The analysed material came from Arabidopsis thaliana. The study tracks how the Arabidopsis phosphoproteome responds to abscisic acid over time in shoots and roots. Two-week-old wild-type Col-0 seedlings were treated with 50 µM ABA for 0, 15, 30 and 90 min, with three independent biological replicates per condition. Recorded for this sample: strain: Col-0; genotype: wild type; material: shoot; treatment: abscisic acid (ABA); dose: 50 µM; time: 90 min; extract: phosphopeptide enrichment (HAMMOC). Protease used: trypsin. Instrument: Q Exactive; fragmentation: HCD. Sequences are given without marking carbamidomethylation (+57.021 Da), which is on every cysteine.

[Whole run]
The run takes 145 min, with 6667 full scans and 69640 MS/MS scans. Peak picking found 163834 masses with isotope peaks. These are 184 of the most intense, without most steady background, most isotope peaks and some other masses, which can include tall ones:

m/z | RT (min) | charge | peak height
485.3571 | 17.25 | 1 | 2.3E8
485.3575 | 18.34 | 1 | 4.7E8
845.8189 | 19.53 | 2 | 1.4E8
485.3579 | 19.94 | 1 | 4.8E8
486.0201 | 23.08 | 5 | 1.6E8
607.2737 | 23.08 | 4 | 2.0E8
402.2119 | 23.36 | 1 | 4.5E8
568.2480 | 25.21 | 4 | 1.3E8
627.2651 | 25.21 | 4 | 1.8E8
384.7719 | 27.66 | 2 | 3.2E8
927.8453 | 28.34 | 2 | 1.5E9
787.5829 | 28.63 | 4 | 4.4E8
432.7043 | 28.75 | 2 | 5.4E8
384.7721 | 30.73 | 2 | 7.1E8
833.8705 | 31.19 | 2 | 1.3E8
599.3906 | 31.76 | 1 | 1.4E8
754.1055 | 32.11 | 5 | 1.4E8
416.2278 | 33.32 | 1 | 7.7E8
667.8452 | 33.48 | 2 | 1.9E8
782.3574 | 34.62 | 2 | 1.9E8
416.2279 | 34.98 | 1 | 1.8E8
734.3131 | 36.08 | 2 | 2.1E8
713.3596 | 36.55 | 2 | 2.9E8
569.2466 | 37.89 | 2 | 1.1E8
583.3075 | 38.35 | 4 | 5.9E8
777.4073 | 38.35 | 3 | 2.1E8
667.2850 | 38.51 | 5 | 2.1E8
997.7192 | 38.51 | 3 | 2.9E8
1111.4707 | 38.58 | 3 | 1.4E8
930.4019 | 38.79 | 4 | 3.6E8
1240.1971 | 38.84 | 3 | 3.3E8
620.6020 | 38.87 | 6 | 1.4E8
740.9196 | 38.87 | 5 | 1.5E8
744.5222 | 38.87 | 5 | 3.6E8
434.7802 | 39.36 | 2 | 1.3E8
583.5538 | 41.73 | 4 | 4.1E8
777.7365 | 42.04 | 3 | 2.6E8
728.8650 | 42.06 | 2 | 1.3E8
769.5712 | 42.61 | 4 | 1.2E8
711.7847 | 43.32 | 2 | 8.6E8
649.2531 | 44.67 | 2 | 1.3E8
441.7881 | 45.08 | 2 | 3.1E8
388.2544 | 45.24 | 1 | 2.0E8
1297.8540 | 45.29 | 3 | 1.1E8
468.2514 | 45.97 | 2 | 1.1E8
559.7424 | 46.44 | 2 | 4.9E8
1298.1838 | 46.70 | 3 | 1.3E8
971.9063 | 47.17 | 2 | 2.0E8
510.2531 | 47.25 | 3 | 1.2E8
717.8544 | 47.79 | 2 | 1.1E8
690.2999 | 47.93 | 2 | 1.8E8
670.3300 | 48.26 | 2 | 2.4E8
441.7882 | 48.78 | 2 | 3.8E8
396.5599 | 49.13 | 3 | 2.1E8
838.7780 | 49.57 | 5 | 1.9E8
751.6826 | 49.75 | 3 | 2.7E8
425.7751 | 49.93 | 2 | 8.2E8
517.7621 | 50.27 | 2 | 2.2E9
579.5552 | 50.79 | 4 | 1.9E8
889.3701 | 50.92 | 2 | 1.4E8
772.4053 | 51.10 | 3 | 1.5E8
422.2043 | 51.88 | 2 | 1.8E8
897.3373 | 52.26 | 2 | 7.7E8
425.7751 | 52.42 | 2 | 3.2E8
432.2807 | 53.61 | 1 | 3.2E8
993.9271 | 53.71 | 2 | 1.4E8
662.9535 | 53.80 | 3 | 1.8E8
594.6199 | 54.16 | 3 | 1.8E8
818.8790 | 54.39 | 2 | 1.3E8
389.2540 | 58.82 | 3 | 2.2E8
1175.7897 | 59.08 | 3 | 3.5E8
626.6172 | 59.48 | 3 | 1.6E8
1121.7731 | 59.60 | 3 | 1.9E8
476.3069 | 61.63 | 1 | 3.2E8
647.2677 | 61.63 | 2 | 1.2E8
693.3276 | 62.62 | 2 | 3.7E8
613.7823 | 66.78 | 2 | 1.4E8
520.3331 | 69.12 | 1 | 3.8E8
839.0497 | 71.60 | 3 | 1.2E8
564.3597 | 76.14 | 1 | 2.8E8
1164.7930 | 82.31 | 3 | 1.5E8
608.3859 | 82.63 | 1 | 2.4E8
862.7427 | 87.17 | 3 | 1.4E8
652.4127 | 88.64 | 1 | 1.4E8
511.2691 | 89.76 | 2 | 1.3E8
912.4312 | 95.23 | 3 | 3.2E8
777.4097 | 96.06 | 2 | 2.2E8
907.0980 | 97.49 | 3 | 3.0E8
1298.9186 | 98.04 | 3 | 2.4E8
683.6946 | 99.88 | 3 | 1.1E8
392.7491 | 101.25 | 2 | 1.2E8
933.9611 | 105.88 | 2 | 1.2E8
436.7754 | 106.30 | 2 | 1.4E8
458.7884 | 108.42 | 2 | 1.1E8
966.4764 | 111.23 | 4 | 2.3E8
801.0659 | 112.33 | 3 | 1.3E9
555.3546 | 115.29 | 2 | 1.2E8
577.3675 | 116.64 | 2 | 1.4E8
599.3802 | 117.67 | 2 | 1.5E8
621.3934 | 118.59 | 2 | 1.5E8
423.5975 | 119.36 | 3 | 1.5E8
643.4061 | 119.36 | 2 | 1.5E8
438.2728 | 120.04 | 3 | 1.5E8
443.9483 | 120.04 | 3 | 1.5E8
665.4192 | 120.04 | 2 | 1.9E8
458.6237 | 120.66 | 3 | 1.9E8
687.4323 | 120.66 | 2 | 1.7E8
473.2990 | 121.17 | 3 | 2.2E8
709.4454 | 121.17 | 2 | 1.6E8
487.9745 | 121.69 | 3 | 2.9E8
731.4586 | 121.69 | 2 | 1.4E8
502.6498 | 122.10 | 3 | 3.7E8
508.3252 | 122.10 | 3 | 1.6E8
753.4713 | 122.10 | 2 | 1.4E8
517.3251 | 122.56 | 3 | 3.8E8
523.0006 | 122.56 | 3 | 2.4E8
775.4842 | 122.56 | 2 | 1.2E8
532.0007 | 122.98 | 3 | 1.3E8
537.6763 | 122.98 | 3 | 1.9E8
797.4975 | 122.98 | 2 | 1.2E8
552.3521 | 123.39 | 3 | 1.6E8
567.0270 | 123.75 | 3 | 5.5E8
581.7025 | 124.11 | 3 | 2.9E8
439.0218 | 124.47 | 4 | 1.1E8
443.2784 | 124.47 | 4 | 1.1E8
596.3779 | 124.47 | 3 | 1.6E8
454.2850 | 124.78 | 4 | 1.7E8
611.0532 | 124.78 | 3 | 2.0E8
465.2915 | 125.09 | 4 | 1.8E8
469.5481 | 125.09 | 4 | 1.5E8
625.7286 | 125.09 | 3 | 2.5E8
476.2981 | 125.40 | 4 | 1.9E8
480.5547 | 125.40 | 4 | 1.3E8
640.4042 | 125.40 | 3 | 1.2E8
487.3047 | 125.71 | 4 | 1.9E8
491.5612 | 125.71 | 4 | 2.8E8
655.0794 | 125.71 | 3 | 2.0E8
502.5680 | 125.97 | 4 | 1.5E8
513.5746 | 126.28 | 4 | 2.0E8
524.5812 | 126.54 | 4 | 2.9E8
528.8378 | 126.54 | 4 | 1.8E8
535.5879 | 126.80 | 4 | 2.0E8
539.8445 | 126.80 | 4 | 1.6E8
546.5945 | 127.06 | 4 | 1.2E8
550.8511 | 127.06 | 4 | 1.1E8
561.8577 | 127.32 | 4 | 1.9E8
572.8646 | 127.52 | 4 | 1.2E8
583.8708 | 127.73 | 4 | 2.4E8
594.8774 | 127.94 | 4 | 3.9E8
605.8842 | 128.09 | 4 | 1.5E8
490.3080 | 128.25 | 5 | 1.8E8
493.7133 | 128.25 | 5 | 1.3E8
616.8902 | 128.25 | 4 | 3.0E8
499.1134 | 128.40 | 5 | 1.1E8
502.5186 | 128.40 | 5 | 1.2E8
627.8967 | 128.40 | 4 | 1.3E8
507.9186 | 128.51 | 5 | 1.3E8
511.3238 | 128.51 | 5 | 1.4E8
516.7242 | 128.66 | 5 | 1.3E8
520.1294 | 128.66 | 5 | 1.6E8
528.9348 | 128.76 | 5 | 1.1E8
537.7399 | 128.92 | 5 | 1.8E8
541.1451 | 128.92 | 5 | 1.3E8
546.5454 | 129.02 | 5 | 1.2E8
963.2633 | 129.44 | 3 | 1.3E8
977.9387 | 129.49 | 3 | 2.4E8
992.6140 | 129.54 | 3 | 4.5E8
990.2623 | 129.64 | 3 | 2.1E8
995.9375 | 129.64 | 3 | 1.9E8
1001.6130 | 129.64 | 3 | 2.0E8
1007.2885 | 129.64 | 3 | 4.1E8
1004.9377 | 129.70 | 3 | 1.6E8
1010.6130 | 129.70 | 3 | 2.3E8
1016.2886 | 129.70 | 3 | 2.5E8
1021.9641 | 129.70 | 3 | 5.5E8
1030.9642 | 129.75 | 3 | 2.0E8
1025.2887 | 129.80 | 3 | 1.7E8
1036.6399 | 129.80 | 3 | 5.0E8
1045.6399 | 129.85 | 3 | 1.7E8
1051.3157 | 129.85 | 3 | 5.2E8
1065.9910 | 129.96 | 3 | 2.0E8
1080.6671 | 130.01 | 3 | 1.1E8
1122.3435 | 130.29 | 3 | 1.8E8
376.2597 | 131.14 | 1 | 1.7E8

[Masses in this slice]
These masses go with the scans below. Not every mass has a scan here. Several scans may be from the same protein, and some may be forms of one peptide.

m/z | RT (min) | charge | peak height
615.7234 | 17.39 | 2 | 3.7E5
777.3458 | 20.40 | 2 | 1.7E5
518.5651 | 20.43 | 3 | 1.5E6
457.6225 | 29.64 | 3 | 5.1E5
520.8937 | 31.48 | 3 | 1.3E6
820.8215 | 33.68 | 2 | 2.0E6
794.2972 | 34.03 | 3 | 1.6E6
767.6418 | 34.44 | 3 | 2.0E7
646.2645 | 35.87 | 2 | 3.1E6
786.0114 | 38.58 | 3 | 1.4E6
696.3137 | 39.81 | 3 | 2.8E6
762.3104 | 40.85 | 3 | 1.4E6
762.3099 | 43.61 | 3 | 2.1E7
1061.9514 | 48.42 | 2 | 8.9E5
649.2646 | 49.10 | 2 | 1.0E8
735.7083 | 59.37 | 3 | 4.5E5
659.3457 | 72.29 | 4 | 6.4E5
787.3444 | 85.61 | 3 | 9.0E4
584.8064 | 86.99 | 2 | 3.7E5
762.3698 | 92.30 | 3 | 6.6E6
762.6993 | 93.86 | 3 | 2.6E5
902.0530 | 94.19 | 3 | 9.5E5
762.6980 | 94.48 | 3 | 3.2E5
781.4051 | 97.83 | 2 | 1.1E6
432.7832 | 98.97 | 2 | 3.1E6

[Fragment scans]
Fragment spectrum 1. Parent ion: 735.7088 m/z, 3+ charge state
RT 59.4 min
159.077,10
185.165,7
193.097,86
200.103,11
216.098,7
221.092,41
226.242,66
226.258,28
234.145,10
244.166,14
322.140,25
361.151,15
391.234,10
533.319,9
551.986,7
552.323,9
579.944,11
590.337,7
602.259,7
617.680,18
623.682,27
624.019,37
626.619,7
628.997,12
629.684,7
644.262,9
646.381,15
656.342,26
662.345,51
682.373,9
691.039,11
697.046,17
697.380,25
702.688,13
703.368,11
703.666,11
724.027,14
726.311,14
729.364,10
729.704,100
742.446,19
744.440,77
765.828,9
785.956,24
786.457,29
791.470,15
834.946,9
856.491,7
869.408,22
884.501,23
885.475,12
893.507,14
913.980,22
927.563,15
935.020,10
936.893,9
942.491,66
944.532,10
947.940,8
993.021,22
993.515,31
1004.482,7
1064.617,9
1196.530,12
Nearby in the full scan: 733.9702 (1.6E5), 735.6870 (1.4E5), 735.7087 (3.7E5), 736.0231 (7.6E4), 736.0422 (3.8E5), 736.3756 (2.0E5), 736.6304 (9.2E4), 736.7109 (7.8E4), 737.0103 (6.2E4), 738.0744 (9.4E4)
Assignment: GYTGGTT(ph)PVNIHGKPIANLSK
Estimated probability: 0.99
Protein: Protein NRT1/ PTR FAMILY 6.1 (NPF6.1, Q9LYR6)
Fragment assignments: 159.077 -> TG internal; 193.097 -> a2+; 216.098 -> TGG internal; 221.092 -> b2+; 234.145 -> y2+; 322.140 -> b3+; 361.151 -> b4-H2O+; 646.381 -> y12++; 662.345 -> y19+++; 729.704 -> precursor-H2O+++; 742.446 -> y7+; 744.440 -> y14++; 785.956 -> y15-H3PO4++; 786.457 -> y15-H3PO4++ isotope; 834.946 -> y15++; 885.475 -> y16++; 893.507 -> y18-H3PO4++; 913.980 -> y17++; 927.563 -> y9+; 942.491 -> y18++; 993.021 -> y19++; 993.515 -> y19++ isotope; 1064.617 -> y10+

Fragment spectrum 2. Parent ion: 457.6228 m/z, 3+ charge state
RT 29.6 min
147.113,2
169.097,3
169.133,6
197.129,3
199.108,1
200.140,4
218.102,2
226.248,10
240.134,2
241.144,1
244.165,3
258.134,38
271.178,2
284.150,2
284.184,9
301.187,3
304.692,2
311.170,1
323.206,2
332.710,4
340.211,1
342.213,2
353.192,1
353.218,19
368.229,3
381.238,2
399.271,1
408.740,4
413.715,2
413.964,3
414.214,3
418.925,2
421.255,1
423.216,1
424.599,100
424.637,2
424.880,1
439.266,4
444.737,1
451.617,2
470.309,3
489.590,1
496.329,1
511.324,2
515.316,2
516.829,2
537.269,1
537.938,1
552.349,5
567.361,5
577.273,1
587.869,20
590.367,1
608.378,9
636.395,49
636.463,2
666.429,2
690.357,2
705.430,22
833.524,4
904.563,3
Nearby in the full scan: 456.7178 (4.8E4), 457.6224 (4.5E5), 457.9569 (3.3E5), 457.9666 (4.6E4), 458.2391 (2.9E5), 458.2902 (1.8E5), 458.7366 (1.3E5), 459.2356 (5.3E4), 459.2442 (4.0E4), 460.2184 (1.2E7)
Assignment: VPAAKAKPPPIGPK
Estimated probability: 0.99
Protein: Photosystem I reaction center subunit IV B, chloroplastic (PSAE2, Q9S714)
Fragment assignments: 147.113 -> y1+; 169.097 -> PA internal; 169.133 -> a2+; 197.129 -> b2+; 200.140 -> AK internal; 240.134 -> PAA internal; 244.165 -> y2+; 271.178 -> AAK internal; 301.187 -> y3+; 304.692 -> y6++; 323.206 -> KPP internal; 342.213 -> AAKA internal; 353.218 -> y7++; 368.229 -> PAAK internal; 399.271 -> AKAK internal; 424.599 -> y13+++; 439.266 -> PAAKA internal; 451.617 -> precursor-H2O+++; 511.324 -> y5+; 516.829 -> y10++; 552.349 -> y11++; 567.361 -> PAAKAK internal; 587.869 -> y12++; 608.378 -> y6+; 636.395 -> y13++; 666.429 -> b7+; 705.430 -> y7+; 833.524 -> y8+; 904.563 -> y9+

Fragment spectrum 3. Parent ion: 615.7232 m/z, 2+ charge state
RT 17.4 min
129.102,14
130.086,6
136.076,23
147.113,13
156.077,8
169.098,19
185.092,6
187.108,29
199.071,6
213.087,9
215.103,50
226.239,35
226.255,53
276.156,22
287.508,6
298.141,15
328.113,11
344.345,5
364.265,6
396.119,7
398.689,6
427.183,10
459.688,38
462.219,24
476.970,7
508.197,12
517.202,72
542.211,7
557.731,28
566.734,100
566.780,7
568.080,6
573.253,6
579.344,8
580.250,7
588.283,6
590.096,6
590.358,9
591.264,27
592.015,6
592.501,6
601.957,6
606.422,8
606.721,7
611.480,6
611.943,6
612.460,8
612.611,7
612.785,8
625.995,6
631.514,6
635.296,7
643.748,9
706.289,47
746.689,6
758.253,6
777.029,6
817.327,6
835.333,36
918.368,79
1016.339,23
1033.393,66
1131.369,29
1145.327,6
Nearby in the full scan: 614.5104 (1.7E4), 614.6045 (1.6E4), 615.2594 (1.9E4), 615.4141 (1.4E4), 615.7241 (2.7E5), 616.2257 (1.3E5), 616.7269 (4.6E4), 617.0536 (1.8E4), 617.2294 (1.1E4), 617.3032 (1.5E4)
Assignment: VDT(ph)EDEGEEK
Estimated probability: 0.99
Protein: Translocase of chloroplast 159, chloroplastic (TOC159, O81283)
Fragment assignments: 129.102 -> y1-H2O+; 130.086 -> y1-NH3+; 147.113 -> y1+; 187.108 -> a2+; 215.103 -> b2+; 276.156 -> y2+; 298.141 -> b3-H3PO4+; 396.119 -> b3+; 427.183 -> b4-H3PO4+; 459.688 -> y8-H3PO4++; 462.219 -> y4+; 517.202 -> y9-H3PO4++; 542.211 -> b5-H3PO4+; 566.734 -> precursor-H3PO4++; 573.253 -> y5-H2O+; 591.264 -> y5+; 606.721 -> precursor-H2O++; 706.289 -> y6+; 817.327 -> y7-H2O+; 835.333 -> y7+; 918.368 -> y8-H3PO4+; 1016.339 -> y8+; 1033.393 -> y9-H3PO4+; 1131.369 -> y9+

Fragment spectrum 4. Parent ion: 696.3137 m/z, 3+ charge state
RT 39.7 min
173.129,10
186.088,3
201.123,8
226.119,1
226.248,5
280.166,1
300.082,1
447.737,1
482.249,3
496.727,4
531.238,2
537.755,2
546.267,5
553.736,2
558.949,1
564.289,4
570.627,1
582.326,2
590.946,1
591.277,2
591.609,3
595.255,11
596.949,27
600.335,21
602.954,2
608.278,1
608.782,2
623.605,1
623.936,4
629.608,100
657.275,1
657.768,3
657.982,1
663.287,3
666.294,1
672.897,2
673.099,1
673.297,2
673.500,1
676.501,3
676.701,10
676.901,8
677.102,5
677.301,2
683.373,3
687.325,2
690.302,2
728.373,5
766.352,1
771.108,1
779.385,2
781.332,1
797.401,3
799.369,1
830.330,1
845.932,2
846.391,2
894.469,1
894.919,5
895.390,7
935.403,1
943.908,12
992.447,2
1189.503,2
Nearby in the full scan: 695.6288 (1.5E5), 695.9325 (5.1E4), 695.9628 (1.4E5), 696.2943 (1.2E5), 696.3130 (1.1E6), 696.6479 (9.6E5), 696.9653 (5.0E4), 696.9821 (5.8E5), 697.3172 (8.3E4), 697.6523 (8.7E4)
Assignment: VTPPQYNKS(ph)PNT(ph)PPTSAK
Estimated probability: 0.85
Protein: Trihelix transcription factor GT-1 (GT-1, Q9FX53)
Fragment assignments: 173.129 -> a2+; 201.123 -> b2+; 280.166 -> b3-H2O+; 447.737 -> y9-H3PO4++; 496.727 -> y9++; 531.238 -> y10-H3PO4++; 582.326 -> y6-H2O+; 600.335 -> y6+; 629.608 -> y16+++; 663.287 -> y17+++; 683.373 -> y7-H3PO4+; 690.302 -> precursor-H2O+++; 728.373 -> PPQYNK internal; 846.391 -> y15-H3PO4++; 894.469 -> y9-H3PO4+; 894.919 -> y16-H3PO4++; 895.390 -> y8+; 935.403 -> b16++; 943.908 -> y16++; 992.447 -> y9+

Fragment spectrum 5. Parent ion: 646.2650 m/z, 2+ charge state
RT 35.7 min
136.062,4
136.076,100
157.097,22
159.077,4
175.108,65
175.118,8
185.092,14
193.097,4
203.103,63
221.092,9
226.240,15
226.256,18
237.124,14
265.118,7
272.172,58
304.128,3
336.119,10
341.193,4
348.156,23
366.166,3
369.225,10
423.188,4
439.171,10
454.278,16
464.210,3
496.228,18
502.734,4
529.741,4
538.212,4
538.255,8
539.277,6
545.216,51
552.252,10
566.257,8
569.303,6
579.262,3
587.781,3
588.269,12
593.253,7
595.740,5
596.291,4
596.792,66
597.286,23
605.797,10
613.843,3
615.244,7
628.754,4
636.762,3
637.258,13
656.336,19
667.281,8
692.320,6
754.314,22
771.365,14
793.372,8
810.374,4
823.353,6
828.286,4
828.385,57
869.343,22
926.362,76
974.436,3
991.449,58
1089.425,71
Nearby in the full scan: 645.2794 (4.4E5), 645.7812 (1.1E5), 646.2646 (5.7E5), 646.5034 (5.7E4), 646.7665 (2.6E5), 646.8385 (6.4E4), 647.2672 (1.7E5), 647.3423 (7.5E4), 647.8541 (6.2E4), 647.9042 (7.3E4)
Assignment: TTYGDSDLS(ph)PR
Estimated probability: 0.99
Protein: Vitellogenin-like protein (At5g49100, A0A178UH40)
Fragment assignments: 136.076 -> Imm-Y; 175.108 -> a2+; 175.118 -> y1+; 185.092 -> b2-H2O+; 193.097 -> YG-CO internal; 203.103 -> b2+; 221.092 -> YG internal; 237.124 -> TY-CO internal; 265.118 -> TY internal; 272.172 -> y2+; 336.119 -> YGD internal; 341.193 -> y3-H3PO4+; 348.156 -> b3-H2O+; 366.166 -> b3+; 423.188 -> b4+; 439.171 -> y3+; 454.278 -> y4-H3PO4+; 496.228 -> y9-H3PO4++; 538.212 -> b5+; 545.216 -> y9++; 552.252 -> y4+; 569.303 -> y5-H3PO4+; 595.740 -> y10++; 637.258 -> precursor-H2O++; 656.336 -> y6-H3PO4+; 667.281 -> y5+; 754.314 -> y6+; 771.365 -> y7-H3PO4+; 828.385 -> y8-H3PO4+; 869.343 -> y7+; 926.362 -> y8+; 991.449 -> y9-H3PO4+; 1089.425 -> y9+

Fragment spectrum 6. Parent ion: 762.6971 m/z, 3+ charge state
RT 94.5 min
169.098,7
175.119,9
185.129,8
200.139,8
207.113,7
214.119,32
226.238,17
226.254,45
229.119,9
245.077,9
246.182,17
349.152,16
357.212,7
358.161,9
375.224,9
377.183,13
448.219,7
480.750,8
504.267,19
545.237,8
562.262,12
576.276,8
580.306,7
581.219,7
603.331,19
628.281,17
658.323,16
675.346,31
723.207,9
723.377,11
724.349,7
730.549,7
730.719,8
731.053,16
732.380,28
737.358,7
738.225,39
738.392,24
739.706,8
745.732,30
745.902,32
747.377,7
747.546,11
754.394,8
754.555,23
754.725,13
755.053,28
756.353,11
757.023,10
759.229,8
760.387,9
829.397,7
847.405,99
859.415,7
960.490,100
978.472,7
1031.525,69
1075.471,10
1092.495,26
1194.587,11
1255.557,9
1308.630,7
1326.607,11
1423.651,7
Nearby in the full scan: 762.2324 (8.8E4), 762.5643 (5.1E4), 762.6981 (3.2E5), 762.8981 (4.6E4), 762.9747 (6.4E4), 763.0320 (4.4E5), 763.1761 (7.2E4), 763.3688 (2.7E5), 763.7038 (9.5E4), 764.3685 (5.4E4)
Assignment: VNYANISTN(deam)NYALDEVEEVK
Estimated probability: 0.85
Lower-ranked matches: VNYANISTNN(deam)YALDEVEEVK [0.10]
Same sequence; the site is what is uncertain.
Protein: Photosystem I reaction center subunit IV B, chloroplastic (PSAE2, Q9S714)
Fragment assignments for the leading candidate: 185.129 -> AL internal; 214.119 -> b2+; 229.119 -> LD internal; 245.077 -> DE internal; 246.182 -> y2+; 349.152 -> NYA internal; 357.212 -> y3-H2O+; 358.161 -> LDE internal; 375.224 -> y3+; 377.183 -> b3+; 448.219 -> b4+; 480.750 -> y8++; 504.267 -> y4+; 545.237 -> b5-NH3+; 562.262 -> b5+; 603.331 -> y5+; 658.323 -> b6-NH3+; 675.346 -> b6+; 732.380 -> y6+; 757.023 -> precursor-NH3+++; 829.397 -> y7-H2O+; 847.405 -> y7+; 960.490 -> y8+; 1031.525 -> y9+; 1075.471 -> b10-NH3+; 1092.495 -> b10+; 1194.587 -> y10+; 1255.557 -> b11+; 1308.630 -> y11+; 1326.607 -> b12+; 1423.651 -> y12+

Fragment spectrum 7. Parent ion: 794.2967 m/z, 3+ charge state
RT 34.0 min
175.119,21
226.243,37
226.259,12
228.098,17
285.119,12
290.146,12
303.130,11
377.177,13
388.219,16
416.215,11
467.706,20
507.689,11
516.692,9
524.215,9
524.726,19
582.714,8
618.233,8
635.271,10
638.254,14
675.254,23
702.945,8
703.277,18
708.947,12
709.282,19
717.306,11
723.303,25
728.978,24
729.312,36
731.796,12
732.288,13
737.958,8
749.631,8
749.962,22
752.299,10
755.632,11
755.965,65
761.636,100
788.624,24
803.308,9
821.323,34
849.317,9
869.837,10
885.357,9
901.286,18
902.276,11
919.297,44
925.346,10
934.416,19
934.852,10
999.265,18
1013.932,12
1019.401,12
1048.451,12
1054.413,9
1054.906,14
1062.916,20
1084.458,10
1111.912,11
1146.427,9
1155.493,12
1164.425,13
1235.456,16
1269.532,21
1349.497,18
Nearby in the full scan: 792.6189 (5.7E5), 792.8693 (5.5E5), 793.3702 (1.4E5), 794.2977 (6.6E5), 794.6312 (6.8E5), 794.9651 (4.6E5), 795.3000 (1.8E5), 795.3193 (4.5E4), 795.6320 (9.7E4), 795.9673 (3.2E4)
Assignment: ASSGIEAHS(ph)DEANIS(ph)NNM(ox)SDR
Estimated probability: 0.99
Protein: Translocase of chloroplast 159, chloroplastic (TOC159, O81283)
Fragment assignments: 175.119 -> y1+; 228.098 -> b3-H2O+; 285.119 -> b4-H2O+; 290.146 -> y2+; 303.130 -> b4+; 377.177 -> y3+; 388.219 -> a5+; 416.215 -> b5+; 467.706 -> y8-H3PO4++; 507.689 -> y8-H2O++; 516.692 -> y8++; 524.215 -> y4+; 524.726 -> y9-H3PO4++; 582.714 -> b11++; 618.233 -> b12++; 638.254 -> y5+; 675.254 -> b13++; 731.796 -> b14++; 752.299 -> y6+; 761.636 -> precursor-H3PO4+++; 788.624 -> precursor-NH3+++; 821.323 -> y7-H3PO4+; 901.286 -> y7-H2O+; 902.276 -> y7-NH3+; 919.297 -> y7+; 1019.401 -> y18-H3PO4++; 1048.451 -> y9-H3PO4+; 1054.906 -> b20-H3PO4++; 1062.916 -> y19-H3PO4++; 1111.912 -> y19++; 1146.427 -> y9+; 1164.425 -> b11+; 1235.456 -> b12+; 1349.497 -> b13+

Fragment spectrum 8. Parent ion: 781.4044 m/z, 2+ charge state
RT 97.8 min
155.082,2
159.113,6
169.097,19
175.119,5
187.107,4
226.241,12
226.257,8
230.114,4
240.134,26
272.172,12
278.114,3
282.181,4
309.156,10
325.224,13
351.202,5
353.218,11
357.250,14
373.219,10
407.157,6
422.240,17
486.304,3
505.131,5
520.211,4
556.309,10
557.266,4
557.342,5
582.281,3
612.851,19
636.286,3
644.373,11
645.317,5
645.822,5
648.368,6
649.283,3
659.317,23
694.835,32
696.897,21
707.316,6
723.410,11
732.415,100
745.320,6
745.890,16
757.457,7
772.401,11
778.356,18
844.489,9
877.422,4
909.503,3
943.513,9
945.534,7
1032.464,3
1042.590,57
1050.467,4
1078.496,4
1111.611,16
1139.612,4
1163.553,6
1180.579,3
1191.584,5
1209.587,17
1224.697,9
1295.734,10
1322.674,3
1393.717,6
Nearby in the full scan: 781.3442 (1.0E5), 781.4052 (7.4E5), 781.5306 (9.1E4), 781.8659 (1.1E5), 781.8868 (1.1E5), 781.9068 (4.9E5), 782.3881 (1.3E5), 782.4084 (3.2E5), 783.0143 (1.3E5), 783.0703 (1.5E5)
Assignment: APAIS(ph)PTSLSALTPR
Estimated probability: 0.99
Protein: hypothetical protein (At5g62865, A0A178UNC8)
Fragment assignments: 169.097 -> b2+; 175.119 -> y1+; 240.134 -> b3+; 272.172 -> y2+; 282.181 -> PAI internal; 325.224 -> a4+; 353.218 -> b4+; 373.219 -> y3+; 422.240 -> b5-H3PO4+; 486.304 -> y4+; 556.309 -> y11-H3PO4++; 557.342 -> y5+; 612.851 -> y12-H3PO4++; 644.373 -> y6+; 648.368 -> y13-H3PO4++; 696.897 -> y14-H3PO4++; 732.415 -> precursor-H3PO4++; 745.890 -> y14++; 757.457 -> y7+; 772.401 -> precursor-H2O++; 844.489 -> y8+; 945.534 -> y9+; 1042.590 -> y10+; 1111.611 -> y11-H3PO4+; 1191.584 -> y11-H2O+; 1209.587 -> y11+; 1224.697 -> y12-H3PO4+; 1295.734 -> y13-H3PO4+; 1322.674 -> y12+; 1393.717 -> y13+

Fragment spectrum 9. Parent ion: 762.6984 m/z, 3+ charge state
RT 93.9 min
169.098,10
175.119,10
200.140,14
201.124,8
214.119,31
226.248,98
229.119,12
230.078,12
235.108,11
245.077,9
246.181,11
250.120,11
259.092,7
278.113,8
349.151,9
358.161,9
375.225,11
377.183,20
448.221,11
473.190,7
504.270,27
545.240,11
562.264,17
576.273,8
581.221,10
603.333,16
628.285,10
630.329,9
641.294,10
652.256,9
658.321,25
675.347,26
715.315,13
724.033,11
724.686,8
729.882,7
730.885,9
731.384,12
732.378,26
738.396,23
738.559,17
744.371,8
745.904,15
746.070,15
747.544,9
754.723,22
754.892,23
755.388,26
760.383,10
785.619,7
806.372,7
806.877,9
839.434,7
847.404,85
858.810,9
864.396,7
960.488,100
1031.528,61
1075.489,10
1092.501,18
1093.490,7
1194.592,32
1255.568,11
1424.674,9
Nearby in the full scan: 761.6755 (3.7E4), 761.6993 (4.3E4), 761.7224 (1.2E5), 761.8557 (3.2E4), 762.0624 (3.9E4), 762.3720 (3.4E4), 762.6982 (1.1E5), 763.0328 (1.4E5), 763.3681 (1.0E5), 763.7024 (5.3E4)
The same precursor as scan 6. Recurring here: scan 6's y3+, y4+, y5+, y6+, y7+, y8+, y9+ and y10+.
Assignment: VNYANISTN(deam)NYALDEVEEVK
Estimated probability: 0.55
Lower-ranked matches: VNYANISTNN(deam)YALDEVEEVK [0.40]
Same sequence; the site is what is uncertain.
Protein: Photosystem I reaction center subunit IV B, chloroplastic (PSAE2, Q9S714)
Fragment assignments for the leading candidate: 201.124 -> IS internal; 214.119 -> b2+; 229.119 -> LD internal; 230.078 -> N(deam)N internal; 235.108 -> YA internal; 245.077 -> DE internal; 246.181 -> y2+; 250.120 -> NY-CO internal; 259.092 -> EE internal; 278.113 -> NY internal; 349.151 -> NYA internal; 358.161 -> LDE internal; 375.225 -> y3+; 377.183 -> b3+; 448.221 -> b4+; 473.190 -> DEVE internal; 504.270 -> y4+; 545.240 -> b5-NH3+; 562.264 -> b5+; 603.333 -> y5+; 658.321 -> b6-NH3+; 675.347 -> b6+; 732.378 -> y6+; 744.371 -> b7-H2O+; 806.372 -> y14++; 806.877 -> y14++ isotope; 847.404 -> y7+; 960.488 -> y8+; 1031.528 -> y9+; 1092.501 -> b10+; 1194.592 -> y10+; 1255.568 -> b11+

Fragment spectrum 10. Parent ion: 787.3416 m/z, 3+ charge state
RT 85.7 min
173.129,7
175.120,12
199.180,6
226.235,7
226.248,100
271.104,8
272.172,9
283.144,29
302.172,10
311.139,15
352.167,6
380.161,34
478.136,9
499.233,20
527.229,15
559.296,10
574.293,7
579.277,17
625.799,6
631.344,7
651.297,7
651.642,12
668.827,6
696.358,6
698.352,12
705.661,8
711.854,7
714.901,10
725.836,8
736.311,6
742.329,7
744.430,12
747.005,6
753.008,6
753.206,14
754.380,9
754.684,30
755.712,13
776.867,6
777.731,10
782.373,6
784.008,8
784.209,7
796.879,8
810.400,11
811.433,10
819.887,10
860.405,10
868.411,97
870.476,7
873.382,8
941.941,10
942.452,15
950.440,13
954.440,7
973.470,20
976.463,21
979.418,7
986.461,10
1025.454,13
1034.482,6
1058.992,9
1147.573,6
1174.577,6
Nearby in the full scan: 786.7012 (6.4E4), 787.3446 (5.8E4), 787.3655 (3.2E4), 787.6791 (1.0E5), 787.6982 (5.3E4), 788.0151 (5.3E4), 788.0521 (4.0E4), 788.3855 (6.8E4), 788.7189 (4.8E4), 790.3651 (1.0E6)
Assignment: FYS(ph)FPSTNYSLYNHQQQR
Estimated probability: 0.99
Protein: B3 domain-containing transcription factor NGA1 (NGA1, O82799)
Fragment assignments: 175.120 -> y1+; 283.144 -> a2+; 311.139 -> b2+; 380.161 -> b3-H3PO4+; 478.136 -> b3+; 527.229 -> b4-H3PO4+; 559.296 -> y4+; 668.827 -> y10++; 696.358 -> y5+; 725.836 -> y11++; 754.684 -> precursor-H3PO4+++; 810.400 -> y6+; 819.887 -> y13++; 868.411 -> y14++; 941.941 -> y15++; 973.470 -> y7+; 976.463 -> y16-H3PO4++; 1025.454 -> y16++

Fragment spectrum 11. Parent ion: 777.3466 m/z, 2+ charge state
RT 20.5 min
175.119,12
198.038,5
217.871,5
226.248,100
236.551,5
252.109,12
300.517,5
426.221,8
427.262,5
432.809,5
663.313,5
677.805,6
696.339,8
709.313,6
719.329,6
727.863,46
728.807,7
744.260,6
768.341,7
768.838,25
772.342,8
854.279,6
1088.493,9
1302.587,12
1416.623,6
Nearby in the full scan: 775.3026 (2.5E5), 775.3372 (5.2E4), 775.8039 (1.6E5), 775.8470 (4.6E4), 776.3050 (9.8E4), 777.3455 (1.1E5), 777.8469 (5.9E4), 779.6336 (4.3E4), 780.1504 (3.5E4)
Assignment: HNDVNFGTQDHNR
Estimated probability: 0.90
Protein: Beta-D-glucopyranosyl abscisate beta-glucosidase (BGLU18, Q9SE50)
Fragment assignments: 175.119 -> y1+; 252.109 -> b2+; 426.221 -> y3+; 768.341 -> precursor-H2O++; 768.838 -> precursor-NH3++; 1088.493 -> y9+; 1302.587 -> y11+; 1416.623 -> y12+

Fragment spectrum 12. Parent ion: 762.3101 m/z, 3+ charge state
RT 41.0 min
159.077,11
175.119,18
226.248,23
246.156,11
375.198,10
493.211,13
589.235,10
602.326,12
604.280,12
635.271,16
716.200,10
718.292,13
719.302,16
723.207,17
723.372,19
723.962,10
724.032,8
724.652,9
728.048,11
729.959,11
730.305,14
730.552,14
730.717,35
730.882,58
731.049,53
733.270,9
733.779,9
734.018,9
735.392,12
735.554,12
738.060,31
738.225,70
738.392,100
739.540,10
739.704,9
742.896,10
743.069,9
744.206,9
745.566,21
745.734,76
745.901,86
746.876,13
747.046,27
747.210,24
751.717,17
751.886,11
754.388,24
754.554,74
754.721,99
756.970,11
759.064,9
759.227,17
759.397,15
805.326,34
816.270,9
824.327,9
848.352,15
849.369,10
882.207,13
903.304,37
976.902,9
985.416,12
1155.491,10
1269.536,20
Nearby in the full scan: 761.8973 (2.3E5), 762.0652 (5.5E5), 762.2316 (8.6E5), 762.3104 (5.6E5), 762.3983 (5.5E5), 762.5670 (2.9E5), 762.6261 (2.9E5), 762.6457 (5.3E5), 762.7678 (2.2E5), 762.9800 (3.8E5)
Assignment: ASSGIEAHSDEANISNNMS(ph)DR
Estimated probability: 0.90
Protein: Translocase of chloroplast 159, chloroplastic (TOC159, O81283)
Fragment assignments: 159.077 -> b2+; 175.119 -> y1+; 635.271 -> b13++; 718.292 -> y6-H3PO4+; 805.326 -> y7-H3PO4+; 816.270 -> y6+; 849.369 -> b17++; 903.304 -> y7+; 1155.491 -> b12+; 1269.536 -> b13+

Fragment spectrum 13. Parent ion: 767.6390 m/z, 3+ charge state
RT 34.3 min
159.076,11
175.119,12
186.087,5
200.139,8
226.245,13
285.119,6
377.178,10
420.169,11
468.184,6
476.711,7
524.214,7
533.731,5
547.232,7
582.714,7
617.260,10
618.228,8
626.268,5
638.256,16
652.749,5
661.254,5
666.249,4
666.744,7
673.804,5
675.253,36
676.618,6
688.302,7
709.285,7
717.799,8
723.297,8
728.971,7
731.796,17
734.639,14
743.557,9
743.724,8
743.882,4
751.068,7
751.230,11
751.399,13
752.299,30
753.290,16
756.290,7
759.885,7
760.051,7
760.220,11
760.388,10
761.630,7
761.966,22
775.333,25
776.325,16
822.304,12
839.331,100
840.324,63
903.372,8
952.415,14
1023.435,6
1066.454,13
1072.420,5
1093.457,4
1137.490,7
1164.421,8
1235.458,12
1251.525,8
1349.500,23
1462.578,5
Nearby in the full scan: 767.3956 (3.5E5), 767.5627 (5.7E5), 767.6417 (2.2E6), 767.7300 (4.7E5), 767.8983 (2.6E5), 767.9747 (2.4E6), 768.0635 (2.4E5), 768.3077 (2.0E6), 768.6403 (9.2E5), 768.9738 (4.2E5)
Compared with scan 7, this peptide measures about 79.97 Da lighter. The peaks in common include that scan's b13+, b13++, b14++, y1+, y3+, y4+, y5+ and y6+. Shifted by that mass, divided by the ion's charge: that scan's y7+ to 839.331, y8++ to 476.711, y9+ to 1066.454.
Assignment: ASS(ph)GIEAHSDEANISNNM(ox)SDR
Estimated probability: 0.80
Lower-ranked matches: AS(ph)SGIEAHSDEANISNNM(ox)SDR [0.10]; ASSGIEAHS(ph)DEANISNNM(ox)SDR [0.10]
Same sequence; the site is what is uncertain.
Protein: Translocase of chloroplast 159, chloroplastic (TOC159, O81283)
Fragment assignments for the leading candidate: 159.076 -> b2+; 175.119 -> y1+; 186.087 -> AN internal; 285.119 -> b4-H3PO4+; 377.178 -> y3+; 420.169 -> y7++; 476.711 -> y8++; 524.214 -> y4+; 533.731 -> y9++; 582.714 -> b11++; 618.228 -> b12++; 626.268 -> b13-H3PO4++; 638.256 -> y5+; 666.249 -> b13-H2O++; 666.744 -> b13-NH3++; 675.253 -> b13++; 688.302 -> y6-CH4SO+; 731.796 -> b14++; 752.299 -> y6+; 761.966 -> precursor-NH3+++; 775.333 -> y7-CH4SO+; 822.304 -> y7-NH3+; 839.331 -> y7+; 903.372 -> y16++; 952.415 -> y8+; 1066.454 -> y9+; 1137.490 -> y10+; 1164.421 -> b11+; 1235.458 -> b12+; 1251.525 -> b13-H3PO4+; 1349.500 -> b13+; 1462.578 -> b14+

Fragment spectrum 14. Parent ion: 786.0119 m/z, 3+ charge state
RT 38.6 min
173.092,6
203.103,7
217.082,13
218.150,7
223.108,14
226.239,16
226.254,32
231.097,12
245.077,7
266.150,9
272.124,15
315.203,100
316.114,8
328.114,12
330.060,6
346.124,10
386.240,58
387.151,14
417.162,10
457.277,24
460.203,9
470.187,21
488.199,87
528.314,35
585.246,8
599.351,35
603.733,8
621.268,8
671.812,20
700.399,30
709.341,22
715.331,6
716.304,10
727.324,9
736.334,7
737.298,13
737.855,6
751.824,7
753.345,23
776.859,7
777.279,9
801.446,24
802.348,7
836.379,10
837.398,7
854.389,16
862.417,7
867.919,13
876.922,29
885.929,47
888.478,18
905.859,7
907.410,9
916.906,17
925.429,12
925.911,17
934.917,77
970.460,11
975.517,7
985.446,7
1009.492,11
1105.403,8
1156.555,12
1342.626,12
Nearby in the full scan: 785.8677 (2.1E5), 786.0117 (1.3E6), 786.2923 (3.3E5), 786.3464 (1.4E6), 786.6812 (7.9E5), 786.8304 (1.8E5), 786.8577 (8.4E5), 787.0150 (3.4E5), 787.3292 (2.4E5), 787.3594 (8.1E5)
Assignment: AAEDTPPATASS(ph)DSSSTTAAAAPAK
Estimated probability: 0.35
Lower-ranked matches: AAEDTPPATASSDS(ph)SSTTAAAAPAK [0.35]; AAEDTPPATAS(ph)SDSSSTTAAAAPAK [0.20]
Same sequence; the site is what is uncertain.
Protein: Photosystem I reaction center subunit IV B, chloroplastic (PSAE2, Q9S714)
Fragment assignments for the leading candidate: 173.092 -> AT internal; 203.103 -> TT internal; 217.082 -> DT internal; 218.150 -> y2+; 245.077 -> ED internal; 266.150 -> PPA internal; 272.124 -> b3+; 315.203 -> y3+; 316.114 -> AED internal; 328.114 -> EDT-H2O internal; 346.124 -> EDT internal; 386.240 -> y4+; 387.151 -> b4+; 417.162 -> AEDT internal; 457.277 -> y5+; 460.203 -> a5+; 470.187 -> b5-H2O+; 488.199 -> b5+; 528.314 -> y6+; 585.246 -> b6+; 599.351 -> y7+; 700.399 -> y8+; 716.304 -> y15++; 751.824 -> y16++; 753.345 -> b8+; 801.446 -> y9+; 802.348 -> y17++; 836.379 -> b9-H2O+; 837.398 -> y19-H3PO4++; 854.389 -> b9+; 885.929 -> y20-H3PO4++; 888.478 -> y10+; 907.410 -> b10-H2O+; 925.429 -> b10+; 925.911 -> y20-H2O++; 934.917 -> y20++; 975.517 -> y11+; 985.446 -> y21++

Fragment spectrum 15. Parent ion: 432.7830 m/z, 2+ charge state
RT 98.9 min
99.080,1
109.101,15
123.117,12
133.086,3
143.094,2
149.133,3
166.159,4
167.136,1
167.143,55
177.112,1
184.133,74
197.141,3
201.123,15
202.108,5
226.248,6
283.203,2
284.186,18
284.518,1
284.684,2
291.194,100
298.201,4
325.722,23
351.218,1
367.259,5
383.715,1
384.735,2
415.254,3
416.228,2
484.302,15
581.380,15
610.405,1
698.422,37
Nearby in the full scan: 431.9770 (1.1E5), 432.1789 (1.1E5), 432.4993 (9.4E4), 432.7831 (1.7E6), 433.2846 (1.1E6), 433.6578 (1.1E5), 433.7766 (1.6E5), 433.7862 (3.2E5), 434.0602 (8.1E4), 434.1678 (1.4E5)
Assignment: no confident match

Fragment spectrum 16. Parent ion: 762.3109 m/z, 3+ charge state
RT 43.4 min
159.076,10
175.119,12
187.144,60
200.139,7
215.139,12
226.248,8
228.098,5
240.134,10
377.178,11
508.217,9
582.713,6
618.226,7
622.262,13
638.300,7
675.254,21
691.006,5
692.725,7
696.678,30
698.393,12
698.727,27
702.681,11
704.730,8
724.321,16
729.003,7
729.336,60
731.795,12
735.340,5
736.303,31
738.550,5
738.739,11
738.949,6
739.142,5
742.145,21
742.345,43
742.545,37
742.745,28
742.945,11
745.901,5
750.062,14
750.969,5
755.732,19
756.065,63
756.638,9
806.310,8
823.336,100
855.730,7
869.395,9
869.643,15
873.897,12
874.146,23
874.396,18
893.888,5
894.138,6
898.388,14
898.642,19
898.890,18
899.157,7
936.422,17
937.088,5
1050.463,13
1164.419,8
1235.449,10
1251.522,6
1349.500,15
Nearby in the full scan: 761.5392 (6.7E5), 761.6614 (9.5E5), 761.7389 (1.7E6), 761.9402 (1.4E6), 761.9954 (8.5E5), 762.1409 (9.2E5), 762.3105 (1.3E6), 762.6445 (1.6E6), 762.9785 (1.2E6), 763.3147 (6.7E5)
Compared with scan 7, the neutral mass is about 95.96 Da lighter. Recurring here: scan 7's b11++, b12+, b12++, b13+, b13++, b14++, y1+ and y3+. Moved by the same mass: scan 7's y7+ to 823.336, y9+ to 1050.463.
Assignment: ASS(ph)GIEAHSDEANISNNMSDR
Estimated probability: 0.55
Lower-ranked matches: ASSGIEAHS(ph)DEANISNNMSDR [0.35]; AS(ph)SGIEAHSDEANISNNMSDR [0.05]
Same sequence; the site is what is uncertain.
Protein: Translocase of chloroplast 159, chloroplastic (TOC159, O81283)
Fragment assignments for the leading candidate: 159.076 -> b2+; 175.119 -> y1+; 228.098 -> b3-H3PO4+; 377.178 -> y3+; 508.217 -> y4+; 582.713 -> b11++; 618.226 -> b12++; 622.262 -> y5+; 675.254 -> b13++; 731.795 -> b14++; 735.340 -> b8-H3PO4+; 736.303 -> y6+; 756.638 -> precursor-NH3+++; 806.310 -> y7-NH3+; 823.336 -> y7+; 936.422 -> y8+; 1050.463 -> y9+; 1164.419 -> b11+; 1235.449 -> b12+; 1251.522 -> b13-H3PO4+; 1349.500 -> b13+

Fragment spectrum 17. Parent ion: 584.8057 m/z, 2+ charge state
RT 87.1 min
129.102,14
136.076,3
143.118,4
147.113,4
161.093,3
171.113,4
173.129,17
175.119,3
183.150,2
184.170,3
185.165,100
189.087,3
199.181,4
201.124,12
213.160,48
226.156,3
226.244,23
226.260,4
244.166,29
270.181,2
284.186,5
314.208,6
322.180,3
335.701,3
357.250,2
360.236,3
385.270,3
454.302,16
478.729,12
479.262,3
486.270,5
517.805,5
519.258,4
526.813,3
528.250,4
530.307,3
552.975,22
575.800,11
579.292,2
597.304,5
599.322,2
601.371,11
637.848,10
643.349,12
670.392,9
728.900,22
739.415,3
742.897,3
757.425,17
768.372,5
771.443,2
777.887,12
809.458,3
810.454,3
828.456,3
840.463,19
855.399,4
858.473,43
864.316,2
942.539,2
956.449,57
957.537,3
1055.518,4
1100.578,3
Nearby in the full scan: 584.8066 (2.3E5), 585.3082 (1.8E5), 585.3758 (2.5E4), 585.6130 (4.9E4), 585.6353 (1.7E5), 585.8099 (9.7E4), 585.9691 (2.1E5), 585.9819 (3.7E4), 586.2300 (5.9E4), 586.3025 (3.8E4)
Assignment: LVTSS(ph)FPLPK
Estimated probability: 0.99
Protein: Vitellogenin-like protein (At5g49100, A0A178UH40)
Fragment assignments: 129.102 -> y1-H2O+; 147.113 -> y1+; 161.093 -> TS-CO internal; 173.129 -> VT-CO internal; 185.165 -> a2+; 189.087 -> TS internal; 201.124 -> VT internal; 213.160 -> b2+; 226.156 -> y2-H2O+; 244.166 -> y2+; 314.208 -> b3+; 335.701 -> y6-H3PO4++; 357.250 -> y3+; 454.302 -> y4+; 478.729 -> y8++; 519.258 -> y9-H2O++; 575.800 -> precursor-H2O++; 601.371 -> y5+; 670.392 -> y6-H3PO4+; 757.425 -> y7-H3PO4+; 768.372 -> y6+; 855.399 -> y7+; 858.473 -> y8-H3PO4+; 956.449 -> y8+; 957.537 -> y9-H3PO4+; 1055.518 -> y9+

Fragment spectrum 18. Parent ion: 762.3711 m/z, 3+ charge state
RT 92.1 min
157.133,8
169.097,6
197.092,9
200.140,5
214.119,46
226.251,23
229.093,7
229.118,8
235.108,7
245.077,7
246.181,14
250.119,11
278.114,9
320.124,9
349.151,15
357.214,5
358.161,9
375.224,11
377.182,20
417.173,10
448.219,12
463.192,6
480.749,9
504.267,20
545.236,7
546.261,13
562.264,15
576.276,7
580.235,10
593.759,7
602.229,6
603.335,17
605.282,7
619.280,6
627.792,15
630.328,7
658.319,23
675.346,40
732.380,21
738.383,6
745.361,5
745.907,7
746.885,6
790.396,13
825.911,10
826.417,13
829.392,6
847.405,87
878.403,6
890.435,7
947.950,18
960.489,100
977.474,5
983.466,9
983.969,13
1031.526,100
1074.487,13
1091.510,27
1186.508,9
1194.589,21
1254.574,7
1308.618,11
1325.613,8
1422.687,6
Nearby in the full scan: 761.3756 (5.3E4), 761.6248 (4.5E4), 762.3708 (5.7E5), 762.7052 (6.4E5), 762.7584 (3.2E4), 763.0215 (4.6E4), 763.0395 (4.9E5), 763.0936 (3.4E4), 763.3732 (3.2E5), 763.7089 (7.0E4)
Relative to scan 6, this peptide measures about 0.98 Da lighter. Shared peaks include that scan's y4+, y5+, y6+, y7+, y8+, y8++, y9+ and y10+. Moved by the same mass: scan 6's b10+ to 1091.510, b11+ to 1254.574, b12+ to 1325.613, y12+ to 1422.687.
Assignment: VNYANISTNNYALDEVEEVK
Estimated probability: 0.99
Protein: Photosystem I reaction center subunit IV B, chloroplastic (PSAE2, Q9S714)
Fragment assignments: 197.092 -> b2-NH3+; 214.119 -> b2+; 229.093 -> NN internal; 229.118 -> LD internal; 235.108 -> YA internal; 245.077 -> DE internal; 246.181 -> y2+; 250.119 -> NY-CO internal; 278.114 -> NY internal; 349.151 -> NYA internal; 357.214 -> y3-H2O+; 358.161 -> LDE internal; 375.224 -> y3+; 377.182 -> b3+; 417.173 -> STNN internal; 448.219 -> b4+; 463.192 -> NYAN internal; 480.749 -> y8++; 504.267 -> y4+; 545.236 -> b5-NH3+; 562.264 -> b5+; 603.335 -> y5+; 658.319 -> b6-NH3+; 675.346 -> b6+; 732.380 -> y6+; 829.392 -> y7-H2O+; 847.405 -> y7+; 960.489 -> y8+; 977.474 -> b9+; 1031.526 -> y9+; 1074.487 -> b10-NH3+; 1091.510 -> b10+; 1194.589 -> y10+; 1254.574 -> b11+; 1325.613 -> b12+; 1422.687 -> y12+

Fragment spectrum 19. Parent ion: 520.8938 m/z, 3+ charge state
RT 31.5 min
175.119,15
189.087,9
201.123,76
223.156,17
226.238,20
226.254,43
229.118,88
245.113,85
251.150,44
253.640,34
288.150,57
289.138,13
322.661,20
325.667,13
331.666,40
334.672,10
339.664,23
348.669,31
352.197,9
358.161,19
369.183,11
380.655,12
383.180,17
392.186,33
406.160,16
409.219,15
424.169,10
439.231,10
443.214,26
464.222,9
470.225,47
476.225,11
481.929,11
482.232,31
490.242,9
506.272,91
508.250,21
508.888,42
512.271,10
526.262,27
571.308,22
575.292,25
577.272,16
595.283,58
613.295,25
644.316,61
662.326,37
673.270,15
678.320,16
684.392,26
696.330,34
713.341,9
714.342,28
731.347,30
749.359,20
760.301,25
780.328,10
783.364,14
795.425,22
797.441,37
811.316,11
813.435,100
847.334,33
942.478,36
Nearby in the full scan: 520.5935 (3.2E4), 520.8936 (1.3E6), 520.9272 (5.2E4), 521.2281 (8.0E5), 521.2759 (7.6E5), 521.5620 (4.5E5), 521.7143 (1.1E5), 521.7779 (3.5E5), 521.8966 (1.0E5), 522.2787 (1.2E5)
Assignment: HLTSSSTSSS(ph)PSFR
Estimated probability: 0.99
Protein: Vitellogenin-like protein (At5g49100, A0A178UH40)
Fragment assignments: 175.119 -> y1+; 189.087 -> TS internal; 223.156 -> a2+; 251.150 -> b2+; 253.640 -> y4++; 288.150 -> y5-H3PO4++; 331.666 -> y6-H3PO4++; 348.669 -> b7-H2O++; 352.197 -> b3+; 380.655 -> y6++; 409.219 -> y3+; 424.169 -> y7++; 439.231 -> b4+; 506.272 -> y4+; 508.250 -> b5-H2O+; 526.262 -> b5+; 575.292 -> y5-H3PO4+; 595.283 -> b6-H2O+; 613.295 -> b6+; 662.326 -> y6-H3PO4+; 673.270 -> y5+; 696.330 -> b7-H2O+; 714.342 -> b7+; 749.359 -> y7-H3PO4+; 760.301 -> y6+; 783.364 -> b8-H2O+; 847.334 -> y7+

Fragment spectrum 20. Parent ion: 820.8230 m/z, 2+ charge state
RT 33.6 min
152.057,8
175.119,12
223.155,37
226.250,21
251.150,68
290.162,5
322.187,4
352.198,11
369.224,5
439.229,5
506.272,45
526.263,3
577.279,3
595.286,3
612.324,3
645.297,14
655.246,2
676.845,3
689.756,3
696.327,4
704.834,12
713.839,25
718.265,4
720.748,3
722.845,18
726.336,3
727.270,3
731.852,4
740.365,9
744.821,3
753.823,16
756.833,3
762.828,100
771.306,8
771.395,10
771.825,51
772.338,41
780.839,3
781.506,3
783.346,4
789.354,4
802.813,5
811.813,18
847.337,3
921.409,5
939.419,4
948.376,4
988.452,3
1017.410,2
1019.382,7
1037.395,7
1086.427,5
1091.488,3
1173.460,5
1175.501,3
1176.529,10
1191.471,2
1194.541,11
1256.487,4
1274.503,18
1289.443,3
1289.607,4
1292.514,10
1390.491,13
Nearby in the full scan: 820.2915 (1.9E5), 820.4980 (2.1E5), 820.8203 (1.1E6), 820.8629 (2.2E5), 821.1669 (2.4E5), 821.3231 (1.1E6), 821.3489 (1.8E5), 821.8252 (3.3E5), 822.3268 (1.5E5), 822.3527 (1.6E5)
Relative to scan 19, this peptide measures about 79.97 Da heavier. Shared peaks include scan 19's b2+, b3+, b4+, b5+, y1+, y4+ and y7+.
Assignment: HLTSSS(ph)TSSS(ph)PSFR
Estimated probability: 0.70
Lower-ranked matches: HLTSSS(ph)TSS(ph)SPSFR [0.10]; HLTSSS(ph)TS(ph)SSPSFR [0.10]
Same sequence; the site is what is uncertain.
Protein: Vitellogenin-like protein (At5g49100, A0A178UH40)
Fragment assignments for the leading candidate: 175.119 -> y1+; 223.155 -> a2+; 251.150 -> b2+; 322.187 -> y2+; 352.198 -> b3+; 439.229 -> b4+; 506.272 -> y4+; 526.263 -> b5+; 595.286 -> b6-H3PO4+; 696.327 -> b7-H3PO4+; 811.813 -> precursor-H2O++; 847.337 -> y7+; 948.376 -> y8+; 1017.410 -> y9-H3PO4+; 1037.395 -> b10-H3PO4+; 1191.471 -> y11-H3PO4+; 1289.443 -> y11+; 1292.514 -> y12-H3PO4+; 1390.491 -> y12+

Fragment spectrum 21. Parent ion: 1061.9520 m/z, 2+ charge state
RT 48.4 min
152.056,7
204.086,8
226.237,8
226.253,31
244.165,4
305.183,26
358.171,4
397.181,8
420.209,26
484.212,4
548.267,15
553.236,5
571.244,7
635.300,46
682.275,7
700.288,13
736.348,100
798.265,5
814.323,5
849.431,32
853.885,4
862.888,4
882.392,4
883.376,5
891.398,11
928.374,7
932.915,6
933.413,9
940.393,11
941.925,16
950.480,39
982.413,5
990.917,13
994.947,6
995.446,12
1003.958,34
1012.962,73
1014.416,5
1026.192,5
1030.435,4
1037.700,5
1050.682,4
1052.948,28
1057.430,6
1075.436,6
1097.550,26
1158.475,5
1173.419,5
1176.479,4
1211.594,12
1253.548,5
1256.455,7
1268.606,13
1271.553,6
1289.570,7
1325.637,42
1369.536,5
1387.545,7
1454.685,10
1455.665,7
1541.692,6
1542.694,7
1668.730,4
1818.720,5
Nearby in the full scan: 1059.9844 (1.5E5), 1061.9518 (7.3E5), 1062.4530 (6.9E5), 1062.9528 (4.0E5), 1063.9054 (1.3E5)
Assignment: AATGGGS(ph)SEGGNFTITSQDGTK
Estimated probability: 0.90
Lower-ranked matches: AATGGGSS(ph)EGGNFTITSQDGTK [0.10]
Same sequence; the site is what is uncertain.
Protein: Translocase of chloroplast 159, chloroplastic (TOC159, O81283)
Fragment assignments for the leading candidate: 305.183 -> y3+; 358.171 -> b5+; 397.181 -> b6-H2O+; 420.209 -> y4+; 484.212 -> b7-H3PO4+; 548.267 -> y5+; 571.244 -> b8-H3PO4+; 635.300 -> y6+; 700.288 -> b9-H3PO4+; 736.348 -> y7+; 798.265 -> b9+; 814.323 -> b11-H3PO4+; 849.431 -> y8+; 862.888 -> y18-H3PO4++; 883.376 -> y17++; 891.398 -> y19-H3PO4++; 928.374 -> b12-H3PO4+; 940.393 -> y19++; 941.925 -> y20-H3PO4++; 950.480 -> y9+; 982.413 -> y20-NH3++; 990.917 -> y20++; 1012.962 -> precursor-H3PO4++; 1052.948 -> precursor-H2O++; 1075.436 -> b13-H3PO4+; 1097.550 -> y10+; 1173.419 -> b13+; 1176.479 -> b14-H3PO4+; 1211.594 -> y11+; 1256.455 -> b14-H2O+; 1268.606 -> y12+; 1289.570 -> b15-H3PO4+; 1325.637 -> y13+; 1369.536 -> b15-H2O+; 1387.545 -> b15+; 1454.685 -> y14+; 1541.692 -> y15+; 1542.694 -> y15+ isotope; 1818.720 -> b19+

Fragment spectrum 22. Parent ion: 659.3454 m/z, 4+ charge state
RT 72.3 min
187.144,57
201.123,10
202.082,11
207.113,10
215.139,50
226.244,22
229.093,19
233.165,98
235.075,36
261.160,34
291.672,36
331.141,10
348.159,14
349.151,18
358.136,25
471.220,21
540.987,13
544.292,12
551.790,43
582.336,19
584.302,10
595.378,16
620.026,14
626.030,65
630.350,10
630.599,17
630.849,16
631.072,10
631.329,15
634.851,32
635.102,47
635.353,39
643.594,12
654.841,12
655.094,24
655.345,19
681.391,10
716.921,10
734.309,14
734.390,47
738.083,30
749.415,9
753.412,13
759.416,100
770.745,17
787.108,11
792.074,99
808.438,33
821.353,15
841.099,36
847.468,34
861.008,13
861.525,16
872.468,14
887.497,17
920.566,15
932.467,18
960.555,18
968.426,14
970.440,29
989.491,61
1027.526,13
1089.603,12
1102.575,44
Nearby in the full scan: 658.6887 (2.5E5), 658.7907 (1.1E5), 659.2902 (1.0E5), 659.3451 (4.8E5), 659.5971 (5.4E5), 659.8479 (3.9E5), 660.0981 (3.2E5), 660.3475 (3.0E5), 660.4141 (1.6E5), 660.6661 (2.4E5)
Assignment: LFSM(ox)DRPAGLSSS(ph)LRPLKPAAAPR
Estimated probability: 0.30
Lower-ranked matches: LFSM(ox)DRPAGLS(ph)SSLRPLKPAAAPR [0.20]; LFSM(ox)DRPAGLSS(ph)SLRPLKPAAAPR [0.20]; LFS(ph)M(ox)DRPAGLSSSLRPLKPAAAPR [0.20]
Same sequence; the site is what is uncertain.
Protein: Translocase of chloroplast 159, chloroplastic (TOC159, O81283)
Fragment assignments for the leading candidate: 233.165 -> a2+; 261.160 -> b2+; 291.672 -> y6++; 582.336 -> y6+; 595.378 -> y11++; 631.072 -> y23++++; 631.329 -> y23++++ isotope; 634.851 -> precursor-H3PO4++++; 635.102 -> precursor-H3PO4++++ isotope; 635.353 -> precursor-H3PO4++++ 2nd isotope; 654.841 -> precursor-H2O++++; 655.094 -> precursor-NH3++++; 655.345 -> precursor-NH3++++ isotope; 716.921 -> y14-H3PO4++; 792.074 -> y22+++; 841.099 -> y23+++; 920.566 -> y9+

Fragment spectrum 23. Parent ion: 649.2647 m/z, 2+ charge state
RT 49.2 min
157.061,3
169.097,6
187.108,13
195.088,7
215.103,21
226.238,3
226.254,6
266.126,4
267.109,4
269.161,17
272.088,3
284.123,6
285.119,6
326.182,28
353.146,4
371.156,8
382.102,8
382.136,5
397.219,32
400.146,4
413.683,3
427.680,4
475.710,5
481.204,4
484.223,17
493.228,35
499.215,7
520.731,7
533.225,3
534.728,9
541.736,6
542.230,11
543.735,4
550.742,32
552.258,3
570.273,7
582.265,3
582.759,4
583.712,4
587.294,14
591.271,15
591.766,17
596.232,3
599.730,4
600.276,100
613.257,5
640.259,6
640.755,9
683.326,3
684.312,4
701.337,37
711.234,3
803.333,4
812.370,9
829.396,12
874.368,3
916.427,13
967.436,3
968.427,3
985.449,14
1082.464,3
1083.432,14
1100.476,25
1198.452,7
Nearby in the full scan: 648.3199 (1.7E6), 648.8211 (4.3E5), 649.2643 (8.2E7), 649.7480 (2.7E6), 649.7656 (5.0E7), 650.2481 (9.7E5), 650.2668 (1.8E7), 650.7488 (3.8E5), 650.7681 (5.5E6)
Assignment: VDS(ph)FMQFTDK
Estimated probability: 0.30
Protein: Trihelix transcription factor GT-1 (GT-1, Q9FX53) (or a close relative), if the peptide is right
Fragment assignments: 187.108 -> a2+; 215.103 -> b2+; 284.123 -> b3-H3PO4+; 382.102 -> b3+; 493.228 -> y4-NH3+; 550.742 -> y9-H3PO4++; 599.730 -> y9++; 600.276 -> precursor-H3PO4++; 640.259 -> precursor-H2O++; 640.755 -> precursor-NH3++; 916.427 -> y7+; 985.449 -> y8-H3PO4+; 1083.432 -> y8+; 1100.476 -> y9-H3PO4+; 1198.452 -> y9+

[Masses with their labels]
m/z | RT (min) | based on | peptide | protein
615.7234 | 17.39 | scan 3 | VDT(ph)EDEGEEK | TOC159
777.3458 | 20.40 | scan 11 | HNDVNFGTQDHNR | BGLU18
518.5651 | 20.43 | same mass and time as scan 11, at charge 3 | HNDVNFGTQDHNR | BGLU18
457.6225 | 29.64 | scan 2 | VPAAKAKPPPIGPK | PSAE2
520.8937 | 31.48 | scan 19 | HLTSSSTSSS(ph)PSFR | Vitellogenin-like protein (A0A178UH40)
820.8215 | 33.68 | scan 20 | HLTSSS(ph)TSSS(ph)PSFR (site uncertain) | Vitellogenin-like protein (A0A178UH40)
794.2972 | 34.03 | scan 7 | ASSGIEAHS(ph)DEANIS(ph)NNM(ox)SDR | TOC159
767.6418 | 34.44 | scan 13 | ASS(ph)GIEAHSDEANISNNM(ox)SDR (site uncertain) | TOC159
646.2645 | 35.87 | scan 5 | TTYGDSDLS(ph)PR | Vitellogenin-like protein (A0A178UH40)
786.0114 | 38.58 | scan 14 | AAEDTPPATASS(ph)DSSSTTAAAAPAK (site uncertain) | PSAE2
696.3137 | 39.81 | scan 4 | VTPPQYNKS(ph)PNT(ph)PPTSAK | GT-1
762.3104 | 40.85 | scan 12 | ASSGIEAHSDEANISNNMS(ph)DR | TOC159
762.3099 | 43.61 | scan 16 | ASS(ph)GIEAHSDEANISNNMSDR (site uncertain) | TOC159
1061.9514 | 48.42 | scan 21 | AATGGGS(ph)SEGGNFTITSQDGTK (site uncertain) | TOC159
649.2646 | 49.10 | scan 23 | VDS(ph)FMQFTDK (only a guess) | GT-1 (or a close relative), if the peptide is right
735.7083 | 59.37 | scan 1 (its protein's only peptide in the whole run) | GYTGGTT(ph)PVNIHGKPIANLSK | NPF6.1 (rests on one peptide)
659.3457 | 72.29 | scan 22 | LFSM(ox)DRPAGLSSS(ph)LRPLKPAAAPR (site uncertain) | TOC159
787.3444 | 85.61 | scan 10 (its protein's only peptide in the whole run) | FYS(ph)FPSTNYSLYNHQQQR | NGA1 (rests on one peptide)
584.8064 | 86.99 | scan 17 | LVTSS(ph)FPLPK | Vitellogenin-like protein (A0A178UH40)
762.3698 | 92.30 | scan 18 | VNYANISTNNYALDEVEEVK | PSAE2
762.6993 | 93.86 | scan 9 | VNYANISTN(deam)NYALDEVEEVK (site uncertain) | PSAE2
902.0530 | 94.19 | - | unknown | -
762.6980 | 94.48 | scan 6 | VNYANISTN(deam)NYALDEVEEVK (site uncertain) | PSAE2
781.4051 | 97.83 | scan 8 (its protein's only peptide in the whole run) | APAIS(ph)PTSLSALTPR | hypothetical protein (A0A178UNC8) (rests on one peptide)
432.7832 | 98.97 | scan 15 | unknown | -

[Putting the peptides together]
- Scans 2, 6, 9, 14 and 18: 3 peptides of Photosystem I reaction center subunit IV B, chloroplastic (PSAE2, Q9S714). These scans cover residues 47-85 and 126-145 of its 145 residues.
- Scans 3, 7, 12, 13, 16, 21 and 22: 4 peptides of Translocase of chloroplast 159, chloroplastic (TOC159, O81283). These scans cover residues 657-677, 690-699 and 712-757 of its 1503 residues.
- Scans 5, 17, 19 and 20: 3 peptides of Vitellogenin-like protein (At5g49100, A0A178UH40). These scans cover residues 39-62 and 133-143 of its 396 residues.